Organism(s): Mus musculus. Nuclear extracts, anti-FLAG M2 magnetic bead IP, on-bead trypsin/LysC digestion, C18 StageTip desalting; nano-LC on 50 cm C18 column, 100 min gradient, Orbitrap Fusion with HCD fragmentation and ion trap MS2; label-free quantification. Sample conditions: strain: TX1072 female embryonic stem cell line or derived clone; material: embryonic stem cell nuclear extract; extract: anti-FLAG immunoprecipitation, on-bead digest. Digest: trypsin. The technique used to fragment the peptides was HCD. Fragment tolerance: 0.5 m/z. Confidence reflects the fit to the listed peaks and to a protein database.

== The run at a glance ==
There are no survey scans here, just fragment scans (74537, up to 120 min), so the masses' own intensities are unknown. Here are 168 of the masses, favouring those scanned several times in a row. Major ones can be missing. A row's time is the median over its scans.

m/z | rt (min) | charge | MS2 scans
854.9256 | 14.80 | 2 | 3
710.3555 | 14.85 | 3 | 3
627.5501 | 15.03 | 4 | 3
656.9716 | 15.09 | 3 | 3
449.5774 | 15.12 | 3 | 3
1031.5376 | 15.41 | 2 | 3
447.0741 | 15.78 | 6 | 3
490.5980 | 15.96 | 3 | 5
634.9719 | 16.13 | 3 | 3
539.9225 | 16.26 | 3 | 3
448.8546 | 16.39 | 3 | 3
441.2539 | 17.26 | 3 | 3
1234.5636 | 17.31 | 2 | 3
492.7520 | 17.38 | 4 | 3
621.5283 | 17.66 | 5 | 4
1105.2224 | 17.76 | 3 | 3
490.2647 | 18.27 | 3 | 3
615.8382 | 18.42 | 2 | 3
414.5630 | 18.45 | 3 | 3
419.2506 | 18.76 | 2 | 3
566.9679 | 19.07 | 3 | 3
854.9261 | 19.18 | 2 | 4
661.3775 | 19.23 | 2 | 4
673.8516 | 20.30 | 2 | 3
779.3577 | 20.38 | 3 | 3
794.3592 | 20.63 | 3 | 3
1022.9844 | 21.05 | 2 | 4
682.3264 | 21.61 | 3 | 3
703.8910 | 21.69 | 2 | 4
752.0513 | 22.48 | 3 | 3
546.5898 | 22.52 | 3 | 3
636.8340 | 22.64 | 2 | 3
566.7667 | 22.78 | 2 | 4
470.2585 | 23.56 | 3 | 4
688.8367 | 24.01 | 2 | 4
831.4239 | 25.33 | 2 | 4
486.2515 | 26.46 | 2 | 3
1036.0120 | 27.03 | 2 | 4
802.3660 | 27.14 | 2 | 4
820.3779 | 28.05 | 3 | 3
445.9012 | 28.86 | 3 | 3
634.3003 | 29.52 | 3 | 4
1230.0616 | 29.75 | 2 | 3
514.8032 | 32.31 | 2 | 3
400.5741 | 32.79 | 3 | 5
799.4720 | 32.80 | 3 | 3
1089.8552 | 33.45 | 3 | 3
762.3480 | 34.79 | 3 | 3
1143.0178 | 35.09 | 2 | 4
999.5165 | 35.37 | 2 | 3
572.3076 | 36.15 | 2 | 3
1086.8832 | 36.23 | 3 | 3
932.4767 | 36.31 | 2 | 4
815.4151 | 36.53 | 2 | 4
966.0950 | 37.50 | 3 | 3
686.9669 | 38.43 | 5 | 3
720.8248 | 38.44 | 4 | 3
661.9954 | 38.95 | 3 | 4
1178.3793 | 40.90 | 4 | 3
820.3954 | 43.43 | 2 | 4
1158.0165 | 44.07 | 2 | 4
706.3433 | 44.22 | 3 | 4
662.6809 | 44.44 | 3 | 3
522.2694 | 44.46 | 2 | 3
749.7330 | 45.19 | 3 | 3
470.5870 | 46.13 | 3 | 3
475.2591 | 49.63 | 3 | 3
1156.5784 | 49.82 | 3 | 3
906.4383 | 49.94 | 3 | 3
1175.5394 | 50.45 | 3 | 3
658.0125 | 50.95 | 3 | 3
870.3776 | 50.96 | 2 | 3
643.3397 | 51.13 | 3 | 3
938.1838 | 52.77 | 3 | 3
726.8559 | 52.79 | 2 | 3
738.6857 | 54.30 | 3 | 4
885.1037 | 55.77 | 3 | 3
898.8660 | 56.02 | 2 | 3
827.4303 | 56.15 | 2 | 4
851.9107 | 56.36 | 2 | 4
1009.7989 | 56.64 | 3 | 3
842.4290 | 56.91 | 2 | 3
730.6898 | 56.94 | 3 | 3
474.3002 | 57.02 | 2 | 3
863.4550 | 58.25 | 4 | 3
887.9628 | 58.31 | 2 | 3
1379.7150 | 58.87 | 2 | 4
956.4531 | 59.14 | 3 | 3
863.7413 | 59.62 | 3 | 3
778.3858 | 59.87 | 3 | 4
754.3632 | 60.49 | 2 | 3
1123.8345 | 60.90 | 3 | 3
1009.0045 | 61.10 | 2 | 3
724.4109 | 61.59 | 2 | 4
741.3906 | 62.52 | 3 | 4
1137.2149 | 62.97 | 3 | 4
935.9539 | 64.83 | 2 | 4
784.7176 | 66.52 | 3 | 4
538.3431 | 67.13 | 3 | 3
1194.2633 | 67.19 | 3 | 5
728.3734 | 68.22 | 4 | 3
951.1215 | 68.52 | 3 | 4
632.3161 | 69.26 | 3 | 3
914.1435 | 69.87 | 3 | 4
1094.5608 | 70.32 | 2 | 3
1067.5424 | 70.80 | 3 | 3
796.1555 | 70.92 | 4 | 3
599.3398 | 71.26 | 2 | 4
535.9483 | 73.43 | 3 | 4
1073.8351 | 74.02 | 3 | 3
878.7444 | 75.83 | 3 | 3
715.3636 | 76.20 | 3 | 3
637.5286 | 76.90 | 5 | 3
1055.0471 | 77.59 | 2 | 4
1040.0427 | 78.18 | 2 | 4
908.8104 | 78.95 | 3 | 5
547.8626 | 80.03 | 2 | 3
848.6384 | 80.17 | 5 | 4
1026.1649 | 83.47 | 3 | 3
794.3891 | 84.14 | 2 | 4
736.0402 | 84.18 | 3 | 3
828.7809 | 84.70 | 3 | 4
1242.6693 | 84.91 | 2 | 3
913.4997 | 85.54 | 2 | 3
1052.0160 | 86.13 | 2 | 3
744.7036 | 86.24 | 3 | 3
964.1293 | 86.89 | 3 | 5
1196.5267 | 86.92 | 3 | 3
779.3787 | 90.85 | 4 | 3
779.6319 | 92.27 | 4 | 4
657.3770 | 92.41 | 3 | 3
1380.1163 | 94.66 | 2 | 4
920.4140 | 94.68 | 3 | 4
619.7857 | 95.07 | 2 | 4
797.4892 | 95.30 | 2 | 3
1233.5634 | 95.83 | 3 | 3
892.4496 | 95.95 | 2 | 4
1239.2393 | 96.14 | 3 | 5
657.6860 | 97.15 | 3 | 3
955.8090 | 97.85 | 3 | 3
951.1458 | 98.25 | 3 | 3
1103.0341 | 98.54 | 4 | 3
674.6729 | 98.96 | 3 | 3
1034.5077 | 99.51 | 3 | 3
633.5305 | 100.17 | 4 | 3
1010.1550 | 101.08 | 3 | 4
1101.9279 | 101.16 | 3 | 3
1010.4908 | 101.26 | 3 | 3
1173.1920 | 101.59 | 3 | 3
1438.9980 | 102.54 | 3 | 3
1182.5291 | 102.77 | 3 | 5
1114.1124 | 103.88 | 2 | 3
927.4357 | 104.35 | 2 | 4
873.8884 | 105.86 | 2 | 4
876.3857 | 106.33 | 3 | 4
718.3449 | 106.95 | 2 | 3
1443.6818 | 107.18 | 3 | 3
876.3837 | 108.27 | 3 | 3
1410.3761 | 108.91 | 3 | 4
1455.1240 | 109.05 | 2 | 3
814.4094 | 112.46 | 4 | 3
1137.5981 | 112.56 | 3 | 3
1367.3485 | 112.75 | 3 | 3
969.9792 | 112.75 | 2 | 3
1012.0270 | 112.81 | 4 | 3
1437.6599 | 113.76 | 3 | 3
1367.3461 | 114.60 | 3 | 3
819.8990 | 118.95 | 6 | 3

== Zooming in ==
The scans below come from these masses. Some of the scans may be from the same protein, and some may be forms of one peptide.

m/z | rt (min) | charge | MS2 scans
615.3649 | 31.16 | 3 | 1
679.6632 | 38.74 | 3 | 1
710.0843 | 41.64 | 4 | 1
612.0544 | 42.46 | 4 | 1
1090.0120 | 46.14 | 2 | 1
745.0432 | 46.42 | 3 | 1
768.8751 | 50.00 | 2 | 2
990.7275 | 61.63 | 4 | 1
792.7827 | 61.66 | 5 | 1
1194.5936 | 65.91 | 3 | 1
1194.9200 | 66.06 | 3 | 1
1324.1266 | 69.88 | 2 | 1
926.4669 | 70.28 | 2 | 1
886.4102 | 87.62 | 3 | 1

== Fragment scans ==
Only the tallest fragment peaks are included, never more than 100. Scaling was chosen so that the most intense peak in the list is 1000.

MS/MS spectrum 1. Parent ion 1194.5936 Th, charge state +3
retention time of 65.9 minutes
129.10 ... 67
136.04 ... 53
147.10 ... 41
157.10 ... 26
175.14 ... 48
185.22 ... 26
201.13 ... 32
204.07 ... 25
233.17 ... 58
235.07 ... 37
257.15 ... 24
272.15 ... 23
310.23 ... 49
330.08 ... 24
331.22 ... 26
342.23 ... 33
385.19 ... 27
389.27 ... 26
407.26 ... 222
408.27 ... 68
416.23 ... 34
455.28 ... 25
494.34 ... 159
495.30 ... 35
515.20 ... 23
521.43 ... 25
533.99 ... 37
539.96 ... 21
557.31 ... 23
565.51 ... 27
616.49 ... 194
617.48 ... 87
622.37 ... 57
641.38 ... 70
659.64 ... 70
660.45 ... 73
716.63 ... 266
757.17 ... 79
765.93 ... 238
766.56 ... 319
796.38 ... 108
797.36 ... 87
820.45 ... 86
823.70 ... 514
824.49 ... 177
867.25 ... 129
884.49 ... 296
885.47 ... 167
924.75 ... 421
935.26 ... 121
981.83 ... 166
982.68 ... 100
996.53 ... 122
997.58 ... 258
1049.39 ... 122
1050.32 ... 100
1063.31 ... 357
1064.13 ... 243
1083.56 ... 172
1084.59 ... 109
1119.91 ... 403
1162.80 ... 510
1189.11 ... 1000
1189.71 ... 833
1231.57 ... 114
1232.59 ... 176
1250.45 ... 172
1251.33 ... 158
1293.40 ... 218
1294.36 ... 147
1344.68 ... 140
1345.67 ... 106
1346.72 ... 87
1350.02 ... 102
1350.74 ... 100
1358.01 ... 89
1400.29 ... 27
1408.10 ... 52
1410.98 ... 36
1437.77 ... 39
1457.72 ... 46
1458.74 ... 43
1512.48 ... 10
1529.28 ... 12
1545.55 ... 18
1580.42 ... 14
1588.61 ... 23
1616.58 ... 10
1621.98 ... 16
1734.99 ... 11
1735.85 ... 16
Marked peaks:
823.70 b15^2
924.75 b17^2
1119.91 b20^2
1063.31 b19^2
884.49 b8
716.63 b13^2
997.58 b9
765.93 b14^2
407.26 y3
1293.40 y24^2
616.49 b11^2
1250.45 b22^2
1083.56 y11
885.47 b8 isotope
494.34 y4 or b5-H2O
1344.68 y13
867.25 b16^2
996.53 y10
1231.57 b11
1084.59 y11 isotope
796.38 y8
1345.67 y13 isotope
1350.02 y25^2
641.38 b6
408.27 y3 isotope
622.37 y6
136.04 immonium Y
310.23 y2
1457.72 y14
1458.74 y14 isotope
147.10 y1
342.23 b3
385.19 b7^2
389.27 y3-H2O
455.28 b4
204.07 y3^2
1734.99 y16
Putative peptide: RGQLGEKDLPHSLVDSDNYLNFSSLSSGASPYK 99%

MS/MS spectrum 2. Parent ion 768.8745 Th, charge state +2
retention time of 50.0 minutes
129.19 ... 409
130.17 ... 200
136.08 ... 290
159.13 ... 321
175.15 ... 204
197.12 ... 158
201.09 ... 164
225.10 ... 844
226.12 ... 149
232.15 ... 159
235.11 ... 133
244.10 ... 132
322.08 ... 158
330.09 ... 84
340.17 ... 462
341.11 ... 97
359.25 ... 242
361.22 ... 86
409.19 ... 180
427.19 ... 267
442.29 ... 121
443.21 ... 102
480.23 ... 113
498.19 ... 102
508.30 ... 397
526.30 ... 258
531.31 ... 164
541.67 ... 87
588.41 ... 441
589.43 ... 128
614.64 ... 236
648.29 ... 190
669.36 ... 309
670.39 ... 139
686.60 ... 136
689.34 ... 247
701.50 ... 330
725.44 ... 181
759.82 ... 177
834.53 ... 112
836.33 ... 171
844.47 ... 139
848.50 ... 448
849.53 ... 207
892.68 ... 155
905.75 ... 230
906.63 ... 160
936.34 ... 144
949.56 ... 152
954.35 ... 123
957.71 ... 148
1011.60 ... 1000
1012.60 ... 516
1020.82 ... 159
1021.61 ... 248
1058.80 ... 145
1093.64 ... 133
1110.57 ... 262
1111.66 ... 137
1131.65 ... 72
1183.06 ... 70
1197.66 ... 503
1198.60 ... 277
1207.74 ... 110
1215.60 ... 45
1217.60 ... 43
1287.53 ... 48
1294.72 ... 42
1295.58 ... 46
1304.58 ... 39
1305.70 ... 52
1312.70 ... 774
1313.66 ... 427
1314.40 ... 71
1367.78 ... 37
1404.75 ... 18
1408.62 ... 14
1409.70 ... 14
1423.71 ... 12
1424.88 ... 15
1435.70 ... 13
Marked peaks:
1011.60 y9
225.10 b2
1312.70 y12
1012.60 y9 isotope
1197.66 y11
340.17 b3
848.50 y8
588.41 y6
1313.66 y12 isotope
508.30 b5-H2O
701.50 y7
136.08 immonium Y
1198.60 y11 isotope
427.19 b4
1110.57 y10
526.30 b5
689.34 b6
849.53 y8 isotope
175.15 y1
725.44 y13^2
409.19 b4-H2O
759.82 precursor-H2O^2
836.33 b7
531.31 y5
232.15 y2
197.12 a2
322.08 b3-H2O
949.56 b8
1111.66 y10 isotope
1093.64 y10-NH3
589.43 y6 isotope
498.19 a5
361.22 y3
1305.70 b12
1287.53 b12-H2O
1295.58 y12-NH3
1294.72 y12-H2O
Putative peptide: SHDSVYFLGGLEGR 99%

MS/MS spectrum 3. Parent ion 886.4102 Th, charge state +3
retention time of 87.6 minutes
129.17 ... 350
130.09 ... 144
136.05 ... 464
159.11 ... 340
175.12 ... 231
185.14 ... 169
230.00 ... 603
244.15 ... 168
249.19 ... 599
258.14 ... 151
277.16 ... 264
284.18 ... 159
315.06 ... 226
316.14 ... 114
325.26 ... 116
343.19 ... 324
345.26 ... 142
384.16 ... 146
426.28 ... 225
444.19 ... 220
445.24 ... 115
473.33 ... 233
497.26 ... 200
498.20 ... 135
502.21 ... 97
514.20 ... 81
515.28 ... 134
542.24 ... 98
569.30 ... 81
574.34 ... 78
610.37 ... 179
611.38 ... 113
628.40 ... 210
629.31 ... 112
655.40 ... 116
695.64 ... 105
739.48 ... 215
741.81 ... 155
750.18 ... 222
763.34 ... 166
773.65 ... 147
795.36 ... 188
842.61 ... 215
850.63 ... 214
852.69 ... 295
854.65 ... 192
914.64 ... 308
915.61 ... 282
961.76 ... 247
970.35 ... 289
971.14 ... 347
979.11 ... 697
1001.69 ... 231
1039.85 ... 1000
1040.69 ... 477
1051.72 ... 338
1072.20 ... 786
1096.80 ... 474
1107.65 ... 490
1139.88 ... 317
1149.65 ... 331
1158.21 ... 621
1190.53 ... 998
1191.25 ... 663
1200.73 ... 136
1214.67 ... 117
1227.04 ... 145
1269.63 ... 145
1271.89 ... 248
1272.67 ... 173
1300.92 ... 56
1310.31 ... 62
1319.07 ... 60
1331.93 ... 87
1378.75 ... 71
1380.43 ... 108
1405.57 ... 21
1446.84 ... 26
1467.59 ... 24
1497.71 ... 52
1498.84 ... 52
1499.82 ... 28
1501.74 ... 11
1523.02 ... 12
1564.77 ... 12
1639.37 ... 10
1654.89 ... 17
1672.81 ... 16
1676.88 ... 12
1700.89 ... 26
Marked peaks:
1072.20 y18^2
979.11 y17^2
1158.21 y20^2
230.00 b2
1107.65 y19^2
159.11 immonium W
1051.72 y9
343.19 b3
852.69 y7
473.33 y4
175.12 y1
426.28 b4-H2O
444.19 b4
739.48 y6
850.63 y15^2
497.26 b5-H2O
610.37 y5
1269.63 y11
345.26 y3
515.28 b5
1214.67 y21^2
325.26 b3-H2O
1497.71 y13
1498.84 y13 isotope
Putative peptide: NDITAWQECVNNSMAQLEHQAVR 99%

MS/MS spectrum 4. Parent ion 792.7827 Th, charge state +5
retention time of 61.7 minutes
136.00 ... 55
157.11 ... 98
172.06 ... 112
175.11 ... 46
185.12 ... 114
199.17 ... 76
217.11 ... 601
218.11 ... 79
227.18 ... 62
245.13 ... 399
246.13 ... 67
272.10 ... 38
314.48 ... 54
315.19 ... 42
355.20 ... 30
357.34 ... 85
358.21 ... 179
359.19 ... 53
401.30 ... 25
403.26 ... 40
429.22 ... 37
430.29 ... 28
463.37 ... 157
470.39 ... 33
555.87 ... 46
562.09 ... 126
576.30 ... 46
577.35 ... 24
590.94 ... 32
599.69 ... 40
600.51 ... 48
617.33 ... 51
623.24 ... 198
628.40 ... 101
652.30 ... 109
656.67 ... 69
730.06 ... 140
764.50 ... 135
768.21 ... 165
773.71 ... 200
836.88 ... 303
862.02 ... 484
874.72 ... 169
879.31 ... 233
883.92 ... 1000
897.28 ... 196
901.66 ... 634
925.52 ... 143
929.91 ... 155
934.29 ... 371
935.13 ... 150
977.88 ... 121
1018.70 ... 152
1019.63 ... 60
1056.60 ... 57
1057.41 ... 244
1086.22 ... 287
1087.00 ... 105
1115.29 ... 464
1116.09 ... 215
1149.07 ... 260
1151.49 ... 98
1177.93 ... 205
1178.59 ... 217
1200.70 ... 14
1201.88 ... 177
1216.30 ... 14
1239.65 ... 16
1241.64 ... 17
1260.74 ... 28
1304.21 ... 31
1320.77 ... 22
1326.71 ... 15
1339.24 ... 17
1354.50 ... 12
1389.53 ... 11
Marked peaks:
217.11 a2
1115.29 y31^3
245.13 b2
934.29 y17^2
1177.93 y33^3
773.71 y14^2
358.21 b3
463.37 y8^2
1018.70 y28^3
925.52 y8
730.06 y13^2
977.88 y18^2
652.30 y18^3
157.11 y1-H2O
357.34 y6^2
227.18 b2-H2O
1056.60 y20^2
136.00 immonium Y
359.19 b3 isotope
617.33 b6
175.11 y1
429.22 b4
1260.74 y24^2
401.30 a4
Putative peptide: MLLASTSSDDFDRASYSGTSPSHSFISGEPDRVLVAR as its M+1 isotope 98%

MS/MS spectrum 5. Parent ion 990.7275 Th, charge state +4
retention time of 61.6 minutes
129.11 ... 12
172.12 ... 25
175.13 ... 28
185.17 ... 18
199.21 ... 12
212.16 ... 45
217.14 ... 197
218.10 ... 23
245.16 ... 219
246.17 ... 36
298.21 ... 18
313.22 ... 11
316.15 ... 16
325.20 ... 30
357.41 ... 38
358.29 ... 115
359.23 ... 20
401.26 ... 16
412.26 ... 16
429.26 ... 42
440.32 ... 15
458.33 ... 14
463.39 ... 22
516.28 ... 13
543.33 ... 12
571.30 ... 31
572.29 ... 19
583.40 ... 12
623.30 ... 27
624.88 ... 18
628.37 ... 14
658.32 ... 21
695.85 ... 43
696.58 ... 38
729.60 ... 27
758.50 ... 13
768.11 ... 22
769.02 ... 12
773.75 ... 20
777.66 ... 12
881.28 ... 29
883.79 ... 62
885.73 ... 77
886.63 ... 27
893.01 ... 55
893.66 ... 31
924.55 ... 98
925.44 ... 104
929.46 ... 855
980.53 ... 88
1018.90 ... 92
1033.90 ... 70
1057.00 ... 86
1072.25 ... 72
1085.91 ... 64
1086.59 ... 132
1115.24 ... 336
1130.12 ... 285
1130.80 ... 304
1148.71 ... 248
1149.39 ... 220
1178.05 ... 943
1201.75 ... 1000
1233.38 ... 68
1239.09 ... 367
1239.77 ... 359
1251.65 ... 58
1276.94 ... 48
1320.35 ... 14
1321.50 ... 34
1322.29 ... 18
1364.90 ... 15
Marked peaks:
1178.05 y33^3
1115.24 y31^3
1130.12 b22-H2O^2
1148.71 y32^3
245.16 b2
217.14 a2
1086.59 b21-H2O^2
358.29 b3
925.44 y8
924.55 b17^2
1018.90 y28^3 or y19-H2O^2
980.53 y27^3
1057.00 y20^2 or y29^3
885.73 y16^2
893.01 y25^3
1276.94 y36^3
429.26 b4
357.41 y6^2
696.58 y6-NH3
175.13 y1
463.39 y8^2
359.23 b3 isotope
Putative peptide: MLLASTSSDDFDRASYSGTSPSHSFISGEPDRVLVAR as its M+1 isotope 98%

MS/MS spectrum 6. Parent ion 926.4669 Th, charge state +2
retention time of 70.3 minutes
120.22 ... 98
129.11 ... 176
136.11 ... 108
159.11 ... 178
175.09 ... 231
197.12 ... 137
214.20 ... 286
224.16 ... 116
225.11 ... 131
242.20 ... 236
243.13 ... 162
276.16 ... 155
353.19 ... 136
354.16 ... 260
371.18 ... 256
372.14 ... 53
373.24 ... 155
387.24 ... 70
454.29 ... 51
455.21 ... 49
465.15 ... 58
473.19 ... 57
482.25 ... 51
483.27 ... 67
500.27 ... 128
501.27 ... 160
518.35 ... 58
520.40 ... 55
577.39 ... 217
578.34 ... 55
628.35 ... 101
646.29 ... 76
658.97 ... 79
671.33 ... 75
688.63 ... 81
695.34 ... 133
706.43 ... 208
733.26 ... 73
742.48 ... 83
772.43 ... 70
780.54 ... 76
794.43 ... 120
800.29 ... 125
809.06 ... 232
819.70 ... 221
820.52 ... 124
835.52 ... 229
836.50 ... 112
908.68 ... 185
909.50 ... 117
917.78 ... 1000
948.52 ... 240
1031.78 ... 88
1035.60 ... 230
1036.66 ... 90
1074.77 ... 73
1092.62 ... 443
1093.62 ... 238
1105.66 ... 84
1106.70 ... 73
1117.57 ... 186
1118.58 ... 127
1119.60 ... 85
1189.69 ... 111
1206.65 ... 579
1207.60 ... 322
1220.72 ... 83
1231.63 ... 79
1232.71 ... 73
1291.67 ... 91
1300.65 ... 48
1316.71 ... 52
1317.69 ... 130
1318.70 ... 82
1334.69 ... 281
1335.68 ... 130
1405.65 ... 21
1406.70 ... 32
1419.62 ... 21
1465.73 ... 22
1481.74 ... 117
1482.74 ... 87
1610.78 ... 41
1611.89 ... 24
Marked peaks:
917.78 precursor-H2O^2
1206.65 y11
1092.62 y10
1207.60 y11 isotope
214.20 a2
1334.69 y12
354.16 b3-NH3
371.18 b3
948.52 y8
1093.62 y10 isotope
242.20 b2
175.09 y1
1035.60 y9
835.52 y7
577.39 y5
706.43 y6
501.27 b4-NH3
373.24 y3
353.19 b3-H2O
225.11 b2-NH3
1335.68 y12 isotope
1317.69 y12-NH3
500.27 b4-H2O
1481.74 y13
224.16 b2-H2O
836.50 y7 isotope
1189.69 y11-NH3
628.35 b5-H2O
120.22 immonium F
1036.66 y9 isotope
1482.74 y13 isotope
742.48 b6-H2O
1318.70 y12-NH3 isotope
658.97 y12-H2O^2
646.29 b5
578.34 y5 isotope
520.40 y4
372.14 b3 isotope
1316.71 y12-H2O
1610.78 y14
1611.89 y14 isotope
Putative peptide: QLEFQNGSLEEGFVVR 99%

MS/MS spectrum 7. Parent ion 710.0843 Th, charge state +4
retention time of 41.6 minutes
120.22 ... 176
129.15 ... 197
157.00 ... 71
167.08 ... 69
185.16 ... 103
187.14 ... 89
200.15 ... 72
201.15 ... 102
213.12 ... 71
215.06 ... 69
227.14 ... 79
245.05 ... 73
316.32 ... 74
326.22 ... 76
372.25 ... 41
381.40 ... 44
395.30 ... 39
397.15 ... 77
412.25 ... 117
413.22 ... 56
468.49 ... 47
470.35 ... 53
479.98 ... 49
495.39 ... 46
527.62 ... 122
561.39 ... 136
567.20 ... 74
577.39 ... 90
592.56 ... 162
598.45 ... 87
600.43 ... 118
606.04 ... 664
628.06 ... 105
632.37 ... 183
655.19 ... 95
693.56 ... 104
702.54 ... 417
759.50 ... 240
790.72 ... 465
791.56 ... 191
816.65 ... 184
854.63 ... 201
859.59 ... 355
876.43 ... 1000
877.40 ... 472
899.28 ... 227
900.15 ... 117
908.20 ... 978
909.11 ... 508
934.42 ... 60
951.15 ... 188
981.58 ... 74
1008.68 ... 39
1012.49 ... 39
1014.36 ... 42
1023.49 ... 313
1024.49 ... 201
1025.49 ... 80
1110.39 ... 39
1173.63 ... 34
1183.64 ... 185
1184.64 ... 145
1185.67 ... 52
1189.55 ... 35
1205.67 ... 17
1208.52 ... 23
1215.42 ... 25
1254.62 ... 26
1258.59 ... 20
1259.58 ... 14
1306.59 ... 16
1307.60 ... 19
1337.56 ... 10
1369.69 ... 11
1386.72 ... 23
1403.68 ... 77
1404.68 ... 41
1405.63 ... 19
Marked peaks:
876.43 b7
908.20 y15^2
606.04 y15^3
877.40 b7 isotope
702.54 y11^2
859.59 y14^2
1023.49 b8
759.50 y12^2
1024.49 b8 isotope
129.15 a1 or y1-H2O
632.37 b5
120.22 immonium F
561.39 b4
600.43 y5
693.56 y11-H2O^2
1403.68 y11
981.58 y16^2
381.40 b6^2
1404.68 y11 isotope
372.25 y3-NH3
1189.55 b10-H2O
1386.72 y11-NH3
1306.59 y10
Putative peptide: RQFEAEDFPSLNPEYEREPNQNK 99%

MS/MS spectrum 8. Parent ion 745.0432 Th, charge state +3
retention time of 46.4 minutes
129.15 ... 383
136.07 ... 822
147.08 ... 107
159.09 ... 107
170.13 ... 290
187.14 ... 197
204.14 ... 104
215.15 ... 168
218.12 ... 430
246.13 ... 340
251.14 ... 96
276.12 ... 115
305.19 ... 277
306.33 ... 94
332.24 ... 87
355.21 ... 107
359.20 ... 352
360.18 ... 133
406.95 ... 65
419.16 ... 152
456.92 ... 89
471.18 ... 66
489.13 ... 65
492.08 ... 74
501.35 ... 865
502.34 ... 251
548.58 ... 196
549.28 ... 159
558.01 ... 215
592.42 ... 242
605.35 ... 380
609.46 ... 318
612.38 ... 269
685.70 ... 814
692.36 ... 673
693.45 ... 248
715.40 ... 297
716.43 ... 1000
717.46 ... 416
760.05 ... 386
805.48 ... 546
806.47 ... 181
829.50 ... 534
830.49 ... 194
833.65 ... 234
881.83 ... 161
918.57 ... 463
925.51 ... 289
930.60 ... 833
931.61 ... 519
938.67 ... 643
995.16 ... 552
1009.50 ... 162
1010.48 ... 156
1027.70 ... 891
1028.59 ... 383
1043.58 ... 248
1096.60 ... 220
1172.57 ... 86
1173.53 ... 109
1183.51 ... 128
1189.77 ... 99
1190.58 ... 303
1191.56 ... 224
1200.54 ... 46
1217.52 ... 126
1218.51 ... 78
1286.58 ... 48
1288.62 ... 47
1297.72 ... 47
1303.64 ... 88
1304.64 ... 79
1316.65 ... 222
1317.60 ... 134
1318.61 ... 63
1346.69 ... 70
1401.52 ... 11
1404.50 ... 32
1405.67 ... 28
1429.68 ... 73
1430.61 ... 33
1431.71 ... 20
Marked peaks:
716.43 y7
501.35 y5
930.60 y9
136.07 immonium Y
829.50 y8
931.61 y9 isotope
218.12 y2
717.46 y7 isotope
129.15 y1-H2O
605.35 a6
1190.58 b11
305.19 y3
612.38 y6-NH3
502.34 y5 isotope
1043.58 y10 or y20^2
1191.56 b11 isotope
830.49 y8 isotope
1009.50 b10-H2O
276.12 b2
1173.53 b11-NH3
147.08 y1
1303.64 b12
1172.57 b11-H2O
1304.64 b12 isotope
1286.58 b12-NH3
Putative peptide: FKANGDYSGSYLTLSQPVSAK 99%

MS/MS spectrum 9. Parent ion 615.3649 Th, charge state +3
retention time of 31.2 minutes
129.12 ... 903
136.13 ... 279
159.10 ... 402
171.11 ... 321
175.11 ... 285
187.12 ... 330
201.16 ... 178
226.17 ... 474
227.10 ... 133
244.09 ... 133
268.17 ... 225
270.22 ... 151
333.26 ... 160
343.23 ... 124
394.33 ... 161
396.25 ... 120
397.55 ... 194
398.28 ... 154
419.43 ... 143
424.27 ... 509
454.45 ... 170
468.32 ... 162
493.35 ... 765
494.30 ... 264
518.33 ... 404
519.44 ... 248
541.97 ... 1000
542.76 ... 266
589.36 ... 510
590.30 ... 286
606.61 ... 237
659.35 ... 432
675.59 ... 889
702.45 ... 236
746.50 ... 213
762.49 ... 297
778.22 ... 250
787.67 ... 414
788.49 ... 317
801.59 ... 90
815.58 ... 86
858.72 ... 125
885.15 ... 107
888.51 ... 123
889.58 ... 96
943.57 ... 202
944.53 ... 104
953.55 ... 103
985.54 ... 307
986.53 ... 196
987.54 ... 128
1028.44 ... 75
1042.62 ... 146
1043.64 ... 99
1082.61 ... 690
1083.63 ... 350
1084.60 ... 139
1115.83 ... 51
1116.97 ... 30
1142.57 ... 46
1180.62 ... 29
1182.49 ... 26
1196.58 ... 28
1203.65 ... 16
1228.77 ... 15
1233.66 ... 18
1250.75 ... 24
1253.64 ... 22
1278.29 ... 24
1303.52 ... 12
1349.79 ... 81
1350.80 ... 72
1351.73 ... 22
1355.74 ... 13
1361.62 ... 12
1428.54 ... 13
Marked peaks:
541.97 y9^2
129.12 y1-H2O
675.59 y12^2
493.35 y8^2
1082.61 y9
659.35 y5
787.67 y14^2 or y6
159.10 immonium W
1083.63 y9 isotope
171.11 b2
985.54 y8
762.49 b8
986.53 y8 isotope
394.33 y6^2
333.26 y2
270.22 b3
888.51 y7
396.25 b12^3
885.15 y16-H2O^2
1349.79 y12
1350.80 y12 isotope
Putative peptide: GLVPKPAVPPTKPTQWK 99%

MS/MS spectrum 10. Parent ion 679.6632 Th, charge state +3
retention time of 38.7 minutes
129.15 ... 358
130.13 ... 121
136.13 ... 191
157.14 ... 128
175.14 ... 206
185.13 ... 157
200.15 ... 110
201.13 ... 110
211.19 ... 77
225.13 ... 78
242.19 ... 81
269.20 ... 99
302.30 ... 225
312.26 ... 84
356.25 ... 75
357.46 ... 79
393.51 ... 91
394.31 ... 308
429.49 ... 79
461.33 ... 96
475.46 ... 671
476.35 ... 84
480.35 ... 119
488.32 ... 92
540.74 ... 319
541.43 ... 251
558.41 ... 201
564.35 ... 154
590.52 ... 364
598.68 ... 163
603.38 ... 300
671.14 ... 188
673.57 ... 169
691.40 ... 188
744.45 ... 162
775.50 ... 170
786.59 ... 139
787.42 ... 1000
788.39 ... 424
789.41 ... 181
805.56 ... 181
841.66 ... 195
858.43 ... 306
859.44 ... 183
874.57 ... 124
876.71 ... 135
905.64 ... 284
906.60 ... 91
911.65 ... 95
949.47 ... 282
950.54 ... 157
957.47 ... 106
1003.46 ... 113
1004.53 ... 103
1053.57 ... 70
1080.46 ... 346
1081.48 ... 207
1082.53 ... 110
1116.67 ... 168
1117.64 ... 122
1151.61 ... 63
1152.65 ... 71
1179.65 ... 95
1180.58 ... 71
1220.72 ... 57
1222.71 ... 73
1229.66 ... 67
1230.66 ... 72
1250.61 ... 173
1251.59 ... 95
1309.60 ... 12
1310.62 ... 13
Marked peaks:
787.42 y7
475.46 b7^2
788.39 y7 isotope
590.52 b9^2
1080.46 b8
540.74 b8^2
858.43 y8
603.38 y5
949.47 b7
302.30 y5^2
1081.48 b8 isotope
175.14 y1
136.13 immonium Y
859.44 y8 isotope
1250.61 b10
950.54 b7 isotope
157.14 y1-H2O
957.47 y9
1179.65 b9
488.32 y4-H2O
312.26 b5^2
211.19 a2
1180.58 b9 isotope
1151.61 a9
Putative peptide: THDRIYYMVAPSPEAMR 98%

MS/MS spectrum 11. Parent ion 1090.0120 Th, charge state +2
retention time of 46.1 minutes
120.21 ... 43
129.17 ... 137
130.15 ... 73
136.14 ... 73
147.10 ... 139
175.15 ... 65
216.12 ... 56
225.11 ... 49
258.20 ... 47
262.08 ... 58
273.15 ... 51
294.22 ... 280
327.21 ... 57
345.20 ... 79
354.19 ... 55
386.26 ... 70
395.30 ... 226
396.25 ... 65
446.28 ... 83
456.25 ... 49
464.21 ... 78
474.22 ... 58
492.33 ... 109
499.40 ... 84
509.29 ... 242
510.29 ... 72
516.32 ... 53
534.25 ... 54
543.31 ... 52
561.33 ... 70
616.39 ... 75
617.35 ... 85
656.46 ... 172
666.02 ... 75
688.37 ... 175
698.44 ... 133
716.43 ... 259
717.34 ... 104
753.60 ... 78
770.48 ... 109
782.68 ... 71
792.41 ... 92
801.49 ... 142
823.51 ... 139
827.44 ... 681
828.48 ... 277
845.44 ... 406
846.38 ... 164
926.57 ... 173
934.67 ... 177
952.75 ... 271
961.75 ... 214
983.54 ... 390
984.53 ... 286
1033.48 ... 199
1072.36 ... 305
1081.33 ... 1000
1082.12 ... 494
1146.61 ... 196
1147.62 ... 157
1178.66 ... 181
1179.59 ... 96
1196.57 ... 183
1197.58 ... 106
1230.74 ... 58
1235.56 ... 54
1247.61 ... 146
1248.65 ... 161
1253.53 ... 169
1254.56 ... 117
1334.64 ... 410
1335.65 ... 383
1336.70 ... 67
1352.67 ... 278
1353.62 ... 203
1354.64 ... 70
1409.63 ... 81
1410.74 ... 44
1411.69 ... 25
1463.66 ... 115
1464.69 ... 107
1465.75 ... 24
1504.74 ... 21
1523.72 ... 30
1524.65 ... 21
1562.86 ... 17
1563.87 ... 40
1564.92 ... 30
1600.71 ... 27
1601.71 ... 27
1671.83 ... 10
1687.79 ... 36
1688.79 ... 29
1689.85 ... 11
Marked peaks:
1081.33 precursor-H2O^2
827.44 y7
1334.64 y12
845.44 b8
983.54 y9
1335.65 y12 isotope
984.53 y9 isotope
294.22 y2
1352.67 b13
828.48 y7 isotope
716.43 b7
509.29 y4
395.30 y3
961.75 y17^2
1353.62 b13 isotope
1033.48 b10
1146.61 y10
1196.57 b11
688.37 a7
926.57 y8
656.46 y5
1253.53 b12
846.38 b8 isotope
1147.62 y10 isotope
1247.61 y11
147.10 y1
129.17 a2 or y1-H2O
698.44 b7-H2O
1254.56 b12 isotope
1463.66 y13
492.33 b5
770.48 y6
1464.69 y13 isotope
1197.58 b11 isotope
717.34 b7 isotope
1409.63 b14
345.20 b4
464.21 a5
136.14 immonium Y
510.29 y4 isotope
561.33 b6-H2O
396.25 y3 isotope
1230.74 y11-NH3
474.22 b5-H2O
327.21 b4-H2O
1235.56 b12-H2O
258.20 b3
1410.74 b14 isotope
120.21 immonium F
1687.79 y15
1523.72 b15
1688.79 y15 isotope
1601.71 y14 isotope
1600.71 y14
1524.65 b15 isotope
Putative peptide: VGTSFSHESTYGVGNFNTFK 99%

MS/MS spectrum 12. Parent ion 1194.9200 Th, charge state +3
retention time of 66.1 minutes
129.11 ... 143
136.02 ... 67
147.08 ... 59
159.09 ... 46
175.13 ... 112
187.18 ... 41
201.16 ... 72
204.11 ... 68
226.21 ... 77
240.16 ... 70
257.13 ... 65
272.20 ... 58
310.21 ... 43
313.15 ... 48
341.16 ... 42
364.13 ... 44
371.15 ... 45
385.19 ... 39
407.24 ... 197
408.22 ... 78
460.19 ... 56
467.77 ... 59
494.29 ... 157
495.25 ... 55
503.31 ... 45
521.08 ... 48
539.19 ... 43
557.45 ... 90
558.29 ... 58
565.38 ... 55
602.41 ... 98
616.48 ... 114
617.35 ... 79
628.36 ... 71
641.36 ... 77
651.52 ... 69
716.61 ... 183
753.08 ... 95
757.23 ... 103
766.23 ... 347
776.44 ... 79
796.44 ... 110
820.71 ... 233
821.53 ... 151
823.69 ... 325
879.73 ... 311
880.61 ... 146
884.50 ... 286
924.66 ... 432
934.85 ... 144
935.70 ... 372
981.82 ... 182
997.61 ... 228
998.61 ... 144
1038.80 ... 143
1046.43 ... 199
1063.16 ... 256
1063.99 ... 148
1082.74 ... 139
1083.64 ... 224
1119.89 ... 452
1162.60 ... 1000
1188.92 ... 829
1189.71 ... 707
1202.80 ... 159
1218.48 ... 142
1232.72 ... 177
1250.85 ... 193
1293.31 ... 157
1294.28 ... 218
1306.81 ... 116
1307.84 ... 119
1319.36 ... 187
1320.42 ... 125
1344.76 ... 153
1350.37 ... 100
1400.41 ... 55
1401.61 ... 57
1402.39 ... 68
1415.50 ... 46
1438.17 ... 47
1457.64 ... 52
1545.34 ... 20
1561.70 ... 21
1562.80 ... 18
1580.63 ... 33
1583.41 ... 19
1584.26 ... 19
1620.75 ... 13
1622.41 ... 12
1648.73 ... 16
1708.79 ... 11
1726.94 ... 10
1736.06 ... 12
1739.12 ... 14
Relative to scan 1, the neutral mass is about 0.98 Da heavier. Shared peaks include scan 1's y2, y3, y3^2, y8, y11, y13, y14 and y25^2.
Marked peaks:
1188.92 precursor-H2O^3
1119.89 b20^2
924.66 b17^2
766.23 b14^2
823.69 b15^2
884.50 b8
997.61 b9
1083.64 y11
1294.28 b23^2
407.24 y3
1250.85 b22^2
716.61 b13^2
494.29 y4
1344.76 y13
998.61 b9 isotope
129.11 a1 or y1-H2O
616.48 b11^2
796.44 y8
1350.37 y25^2
641.36 b6
204.11 y3^2
136.02 immonium Y
147.08 y1
565.38 y5
1457.64 y14
310.21 y2
385.19 b7^2
1620.75 y15
Putative peptide: RGQLGEKDLPHSLVDSDN[Deamidated]YLNFSSLSSGASPYK 65%; something else 35%

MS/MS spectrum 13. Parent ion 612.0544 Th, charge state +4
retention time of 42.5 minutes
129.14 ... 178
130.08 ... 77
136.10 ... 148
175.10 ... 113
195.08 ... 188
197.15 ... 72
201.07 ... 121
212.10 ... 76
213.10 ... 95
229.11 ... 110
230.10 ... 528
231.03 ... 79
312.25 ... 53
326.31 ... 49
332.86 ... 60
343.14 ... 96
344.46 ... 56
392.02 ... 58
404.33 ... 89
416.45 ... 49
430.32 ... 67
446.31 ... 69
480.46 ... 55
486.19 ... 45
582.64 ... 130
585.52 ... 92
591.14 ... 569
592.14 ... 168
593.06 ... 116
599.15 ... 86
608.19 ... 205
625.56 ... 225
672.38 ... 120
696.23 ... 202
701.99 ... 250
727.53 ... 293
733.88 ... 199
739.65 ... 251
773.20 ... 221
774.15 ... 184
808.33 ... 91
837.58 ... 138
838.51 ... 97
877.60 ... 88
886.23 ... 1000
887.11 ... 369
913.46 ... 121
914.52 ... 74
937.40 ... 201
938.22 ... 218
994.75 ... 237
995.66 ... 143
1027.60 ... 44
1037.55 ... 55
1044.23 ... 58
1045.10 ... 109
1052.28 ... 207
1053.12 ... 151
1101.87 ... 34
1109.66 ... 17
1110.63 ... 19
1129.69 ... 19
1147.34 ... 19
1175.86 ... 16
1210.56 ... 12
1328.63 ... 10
Marked peaks:
886.23 y14^2
591.14 y14^3
230.10 b2
739.65 y18^3
701.99 y17^3
994.75 y16^2
625.56 y15^3
773.20 y12^2
1052.28 y17^2
937.40 y15^2
837.58 y13^2
913.46 y7
672.38 y5
175.10 y1
343.14 b3
213.10 b2-NH3
212.10 b2-H2O
914.52 y7 isotope
430.32 a4
326.31 b3-NH3
416.45 y3
Putative peptide: TQLDNCPESMREQLQQQLKR 99%

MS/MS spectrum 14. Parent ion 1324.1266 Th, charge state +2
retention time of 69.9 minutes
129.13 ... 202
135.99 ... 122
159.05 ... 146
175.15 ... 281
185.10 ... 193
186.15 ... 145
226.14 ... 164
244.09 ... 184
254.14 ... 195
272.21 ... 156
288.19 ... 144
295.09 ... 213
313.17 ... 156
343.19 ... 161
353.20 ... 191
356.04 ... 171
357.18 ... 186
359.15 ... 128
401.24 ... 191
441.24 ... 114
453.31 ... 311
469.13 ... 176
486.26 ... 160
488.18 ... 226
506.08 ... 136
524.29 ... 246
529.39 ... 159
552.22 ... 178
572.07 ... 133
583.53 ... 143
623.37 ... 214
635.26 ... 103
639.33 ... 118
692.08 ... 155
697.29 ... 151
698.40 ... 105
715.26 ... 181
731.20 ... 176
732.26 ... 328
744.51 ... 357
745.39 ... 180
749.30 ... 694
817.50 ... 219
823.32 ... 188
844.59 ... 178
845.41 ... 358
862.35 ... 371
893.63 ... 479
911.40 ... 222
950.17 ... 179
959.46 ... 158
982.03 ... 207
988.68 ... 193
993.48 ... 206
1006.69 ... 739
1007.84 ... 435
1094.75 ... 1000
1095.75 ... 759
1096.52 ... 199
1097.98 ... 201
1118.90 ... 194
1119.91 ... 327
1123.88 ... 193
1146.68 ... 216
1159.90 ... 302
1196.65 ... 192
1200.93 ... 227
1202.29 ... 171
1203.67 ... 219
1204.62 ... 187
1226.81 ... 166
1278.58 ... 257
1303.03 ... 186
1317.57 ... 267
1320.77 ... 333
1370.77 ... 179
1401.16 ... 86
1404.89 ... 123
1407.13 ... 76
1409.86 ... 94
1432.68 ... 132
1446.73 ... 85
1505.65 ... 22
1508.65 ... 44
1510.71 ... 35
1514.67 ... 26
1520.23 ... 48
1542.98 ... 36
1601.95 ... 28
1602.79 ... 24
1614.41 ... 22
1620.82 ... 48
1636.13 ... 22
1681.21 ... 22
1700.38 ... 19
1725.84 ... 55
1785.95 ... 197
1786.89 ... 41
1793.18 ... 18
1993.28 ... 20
Marked peaks:
749.30 b6
893.63 y16^2
862.35 b7
845.41 y15^2 or b7-NH3
744.51 y6
732.26 b6-NH3
175.15 y1
1317.57 y12
488.18 b4-H2O
1146.68 y10
1785.95 y16
988.68 y8
401.24 y3
244.09 b2-H2O
745.39 y6 isotope
950.17 y17^2
731.20 b6-H2O
529.39 y4
959.46 b8
288.19 y2
506.08 b4
359.15 b3-H2O
639.33 y5-H2O
1786.89 y16 isotope
1542.98 y14-H2O
Putative peptide: NFDENEIPQENGNASMISQQIIR 98%

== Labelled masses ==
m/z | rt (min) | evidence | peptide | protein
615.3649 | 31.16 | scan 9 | GLVPKPAVPPTKPTQWK | Gpbp1
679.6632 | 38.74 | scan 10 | THDRIYYMVAPSPEAMR | Phldb2
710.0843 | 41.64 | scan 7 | RQFEAEDFPSLNPEYEREPNQNK | Gpbp1
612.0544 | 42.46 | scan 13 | TQLDNCPESMREQLQQQLKR | Phldb2
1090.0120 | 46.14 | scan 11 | VGTSFSHESTYGVGNFNTFK | Gpbp1
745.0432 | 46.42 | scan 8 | FKANGDYSGSYLTLSQPVSAK | Phldb2
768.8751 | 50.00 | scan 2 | SHDSVYFLGGLEGR | Phldb2
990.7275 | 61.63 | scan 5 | MLLASTSSDDFDRASYSGTSPSHSFISGEPDRVLVAR as its M+1 isotope | Phldb2
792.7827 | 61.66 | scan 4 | MLLASTSSDDFDRASYSGTSPSHSFISGEPDRVLVAR as its M+1 isotope | Phldb2
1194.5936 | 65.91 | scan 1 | RGQLGEKDLPHSLVDSDNYLNFSSLSSGASPYK | Phldb2
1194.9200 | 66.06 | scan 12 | RGQLGEKDLPHSLVDSDN[Deamidated]YLNFSSLSSGASPYK (uncertain) | Phldb2, if the peptide is right
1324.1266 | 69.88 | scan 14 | NFDENEIPQENGNASMISQQIIR | Gpbp1
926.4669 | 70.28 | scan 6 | QLEFQNGSLEEGFVVR | Phldb2
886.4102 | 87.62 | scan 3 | NDITAWQECVNNSMAQLEHQAVR | Bcas2

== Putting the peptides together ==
- Scans 1, 2, 4, 5, 6, 8, 10 and 13: 7 peptides of Pleckstrin homology-like domain family B member 2 (Phldb2, Q8K1N2). These scans cover residues 10-25, 49-69, 156-169, 282-314, 340-376, 687-706 and 1215-1231 of its 1249 residues. Scan 12 may belong here too.
- Scans 7, 9, 11 and 14: 4 peptides of Vasculin (Gpbp1, Q6NXH3). These scans cover residues 130-152, 210-226, 234-253 and 346-368 of its 473 residues.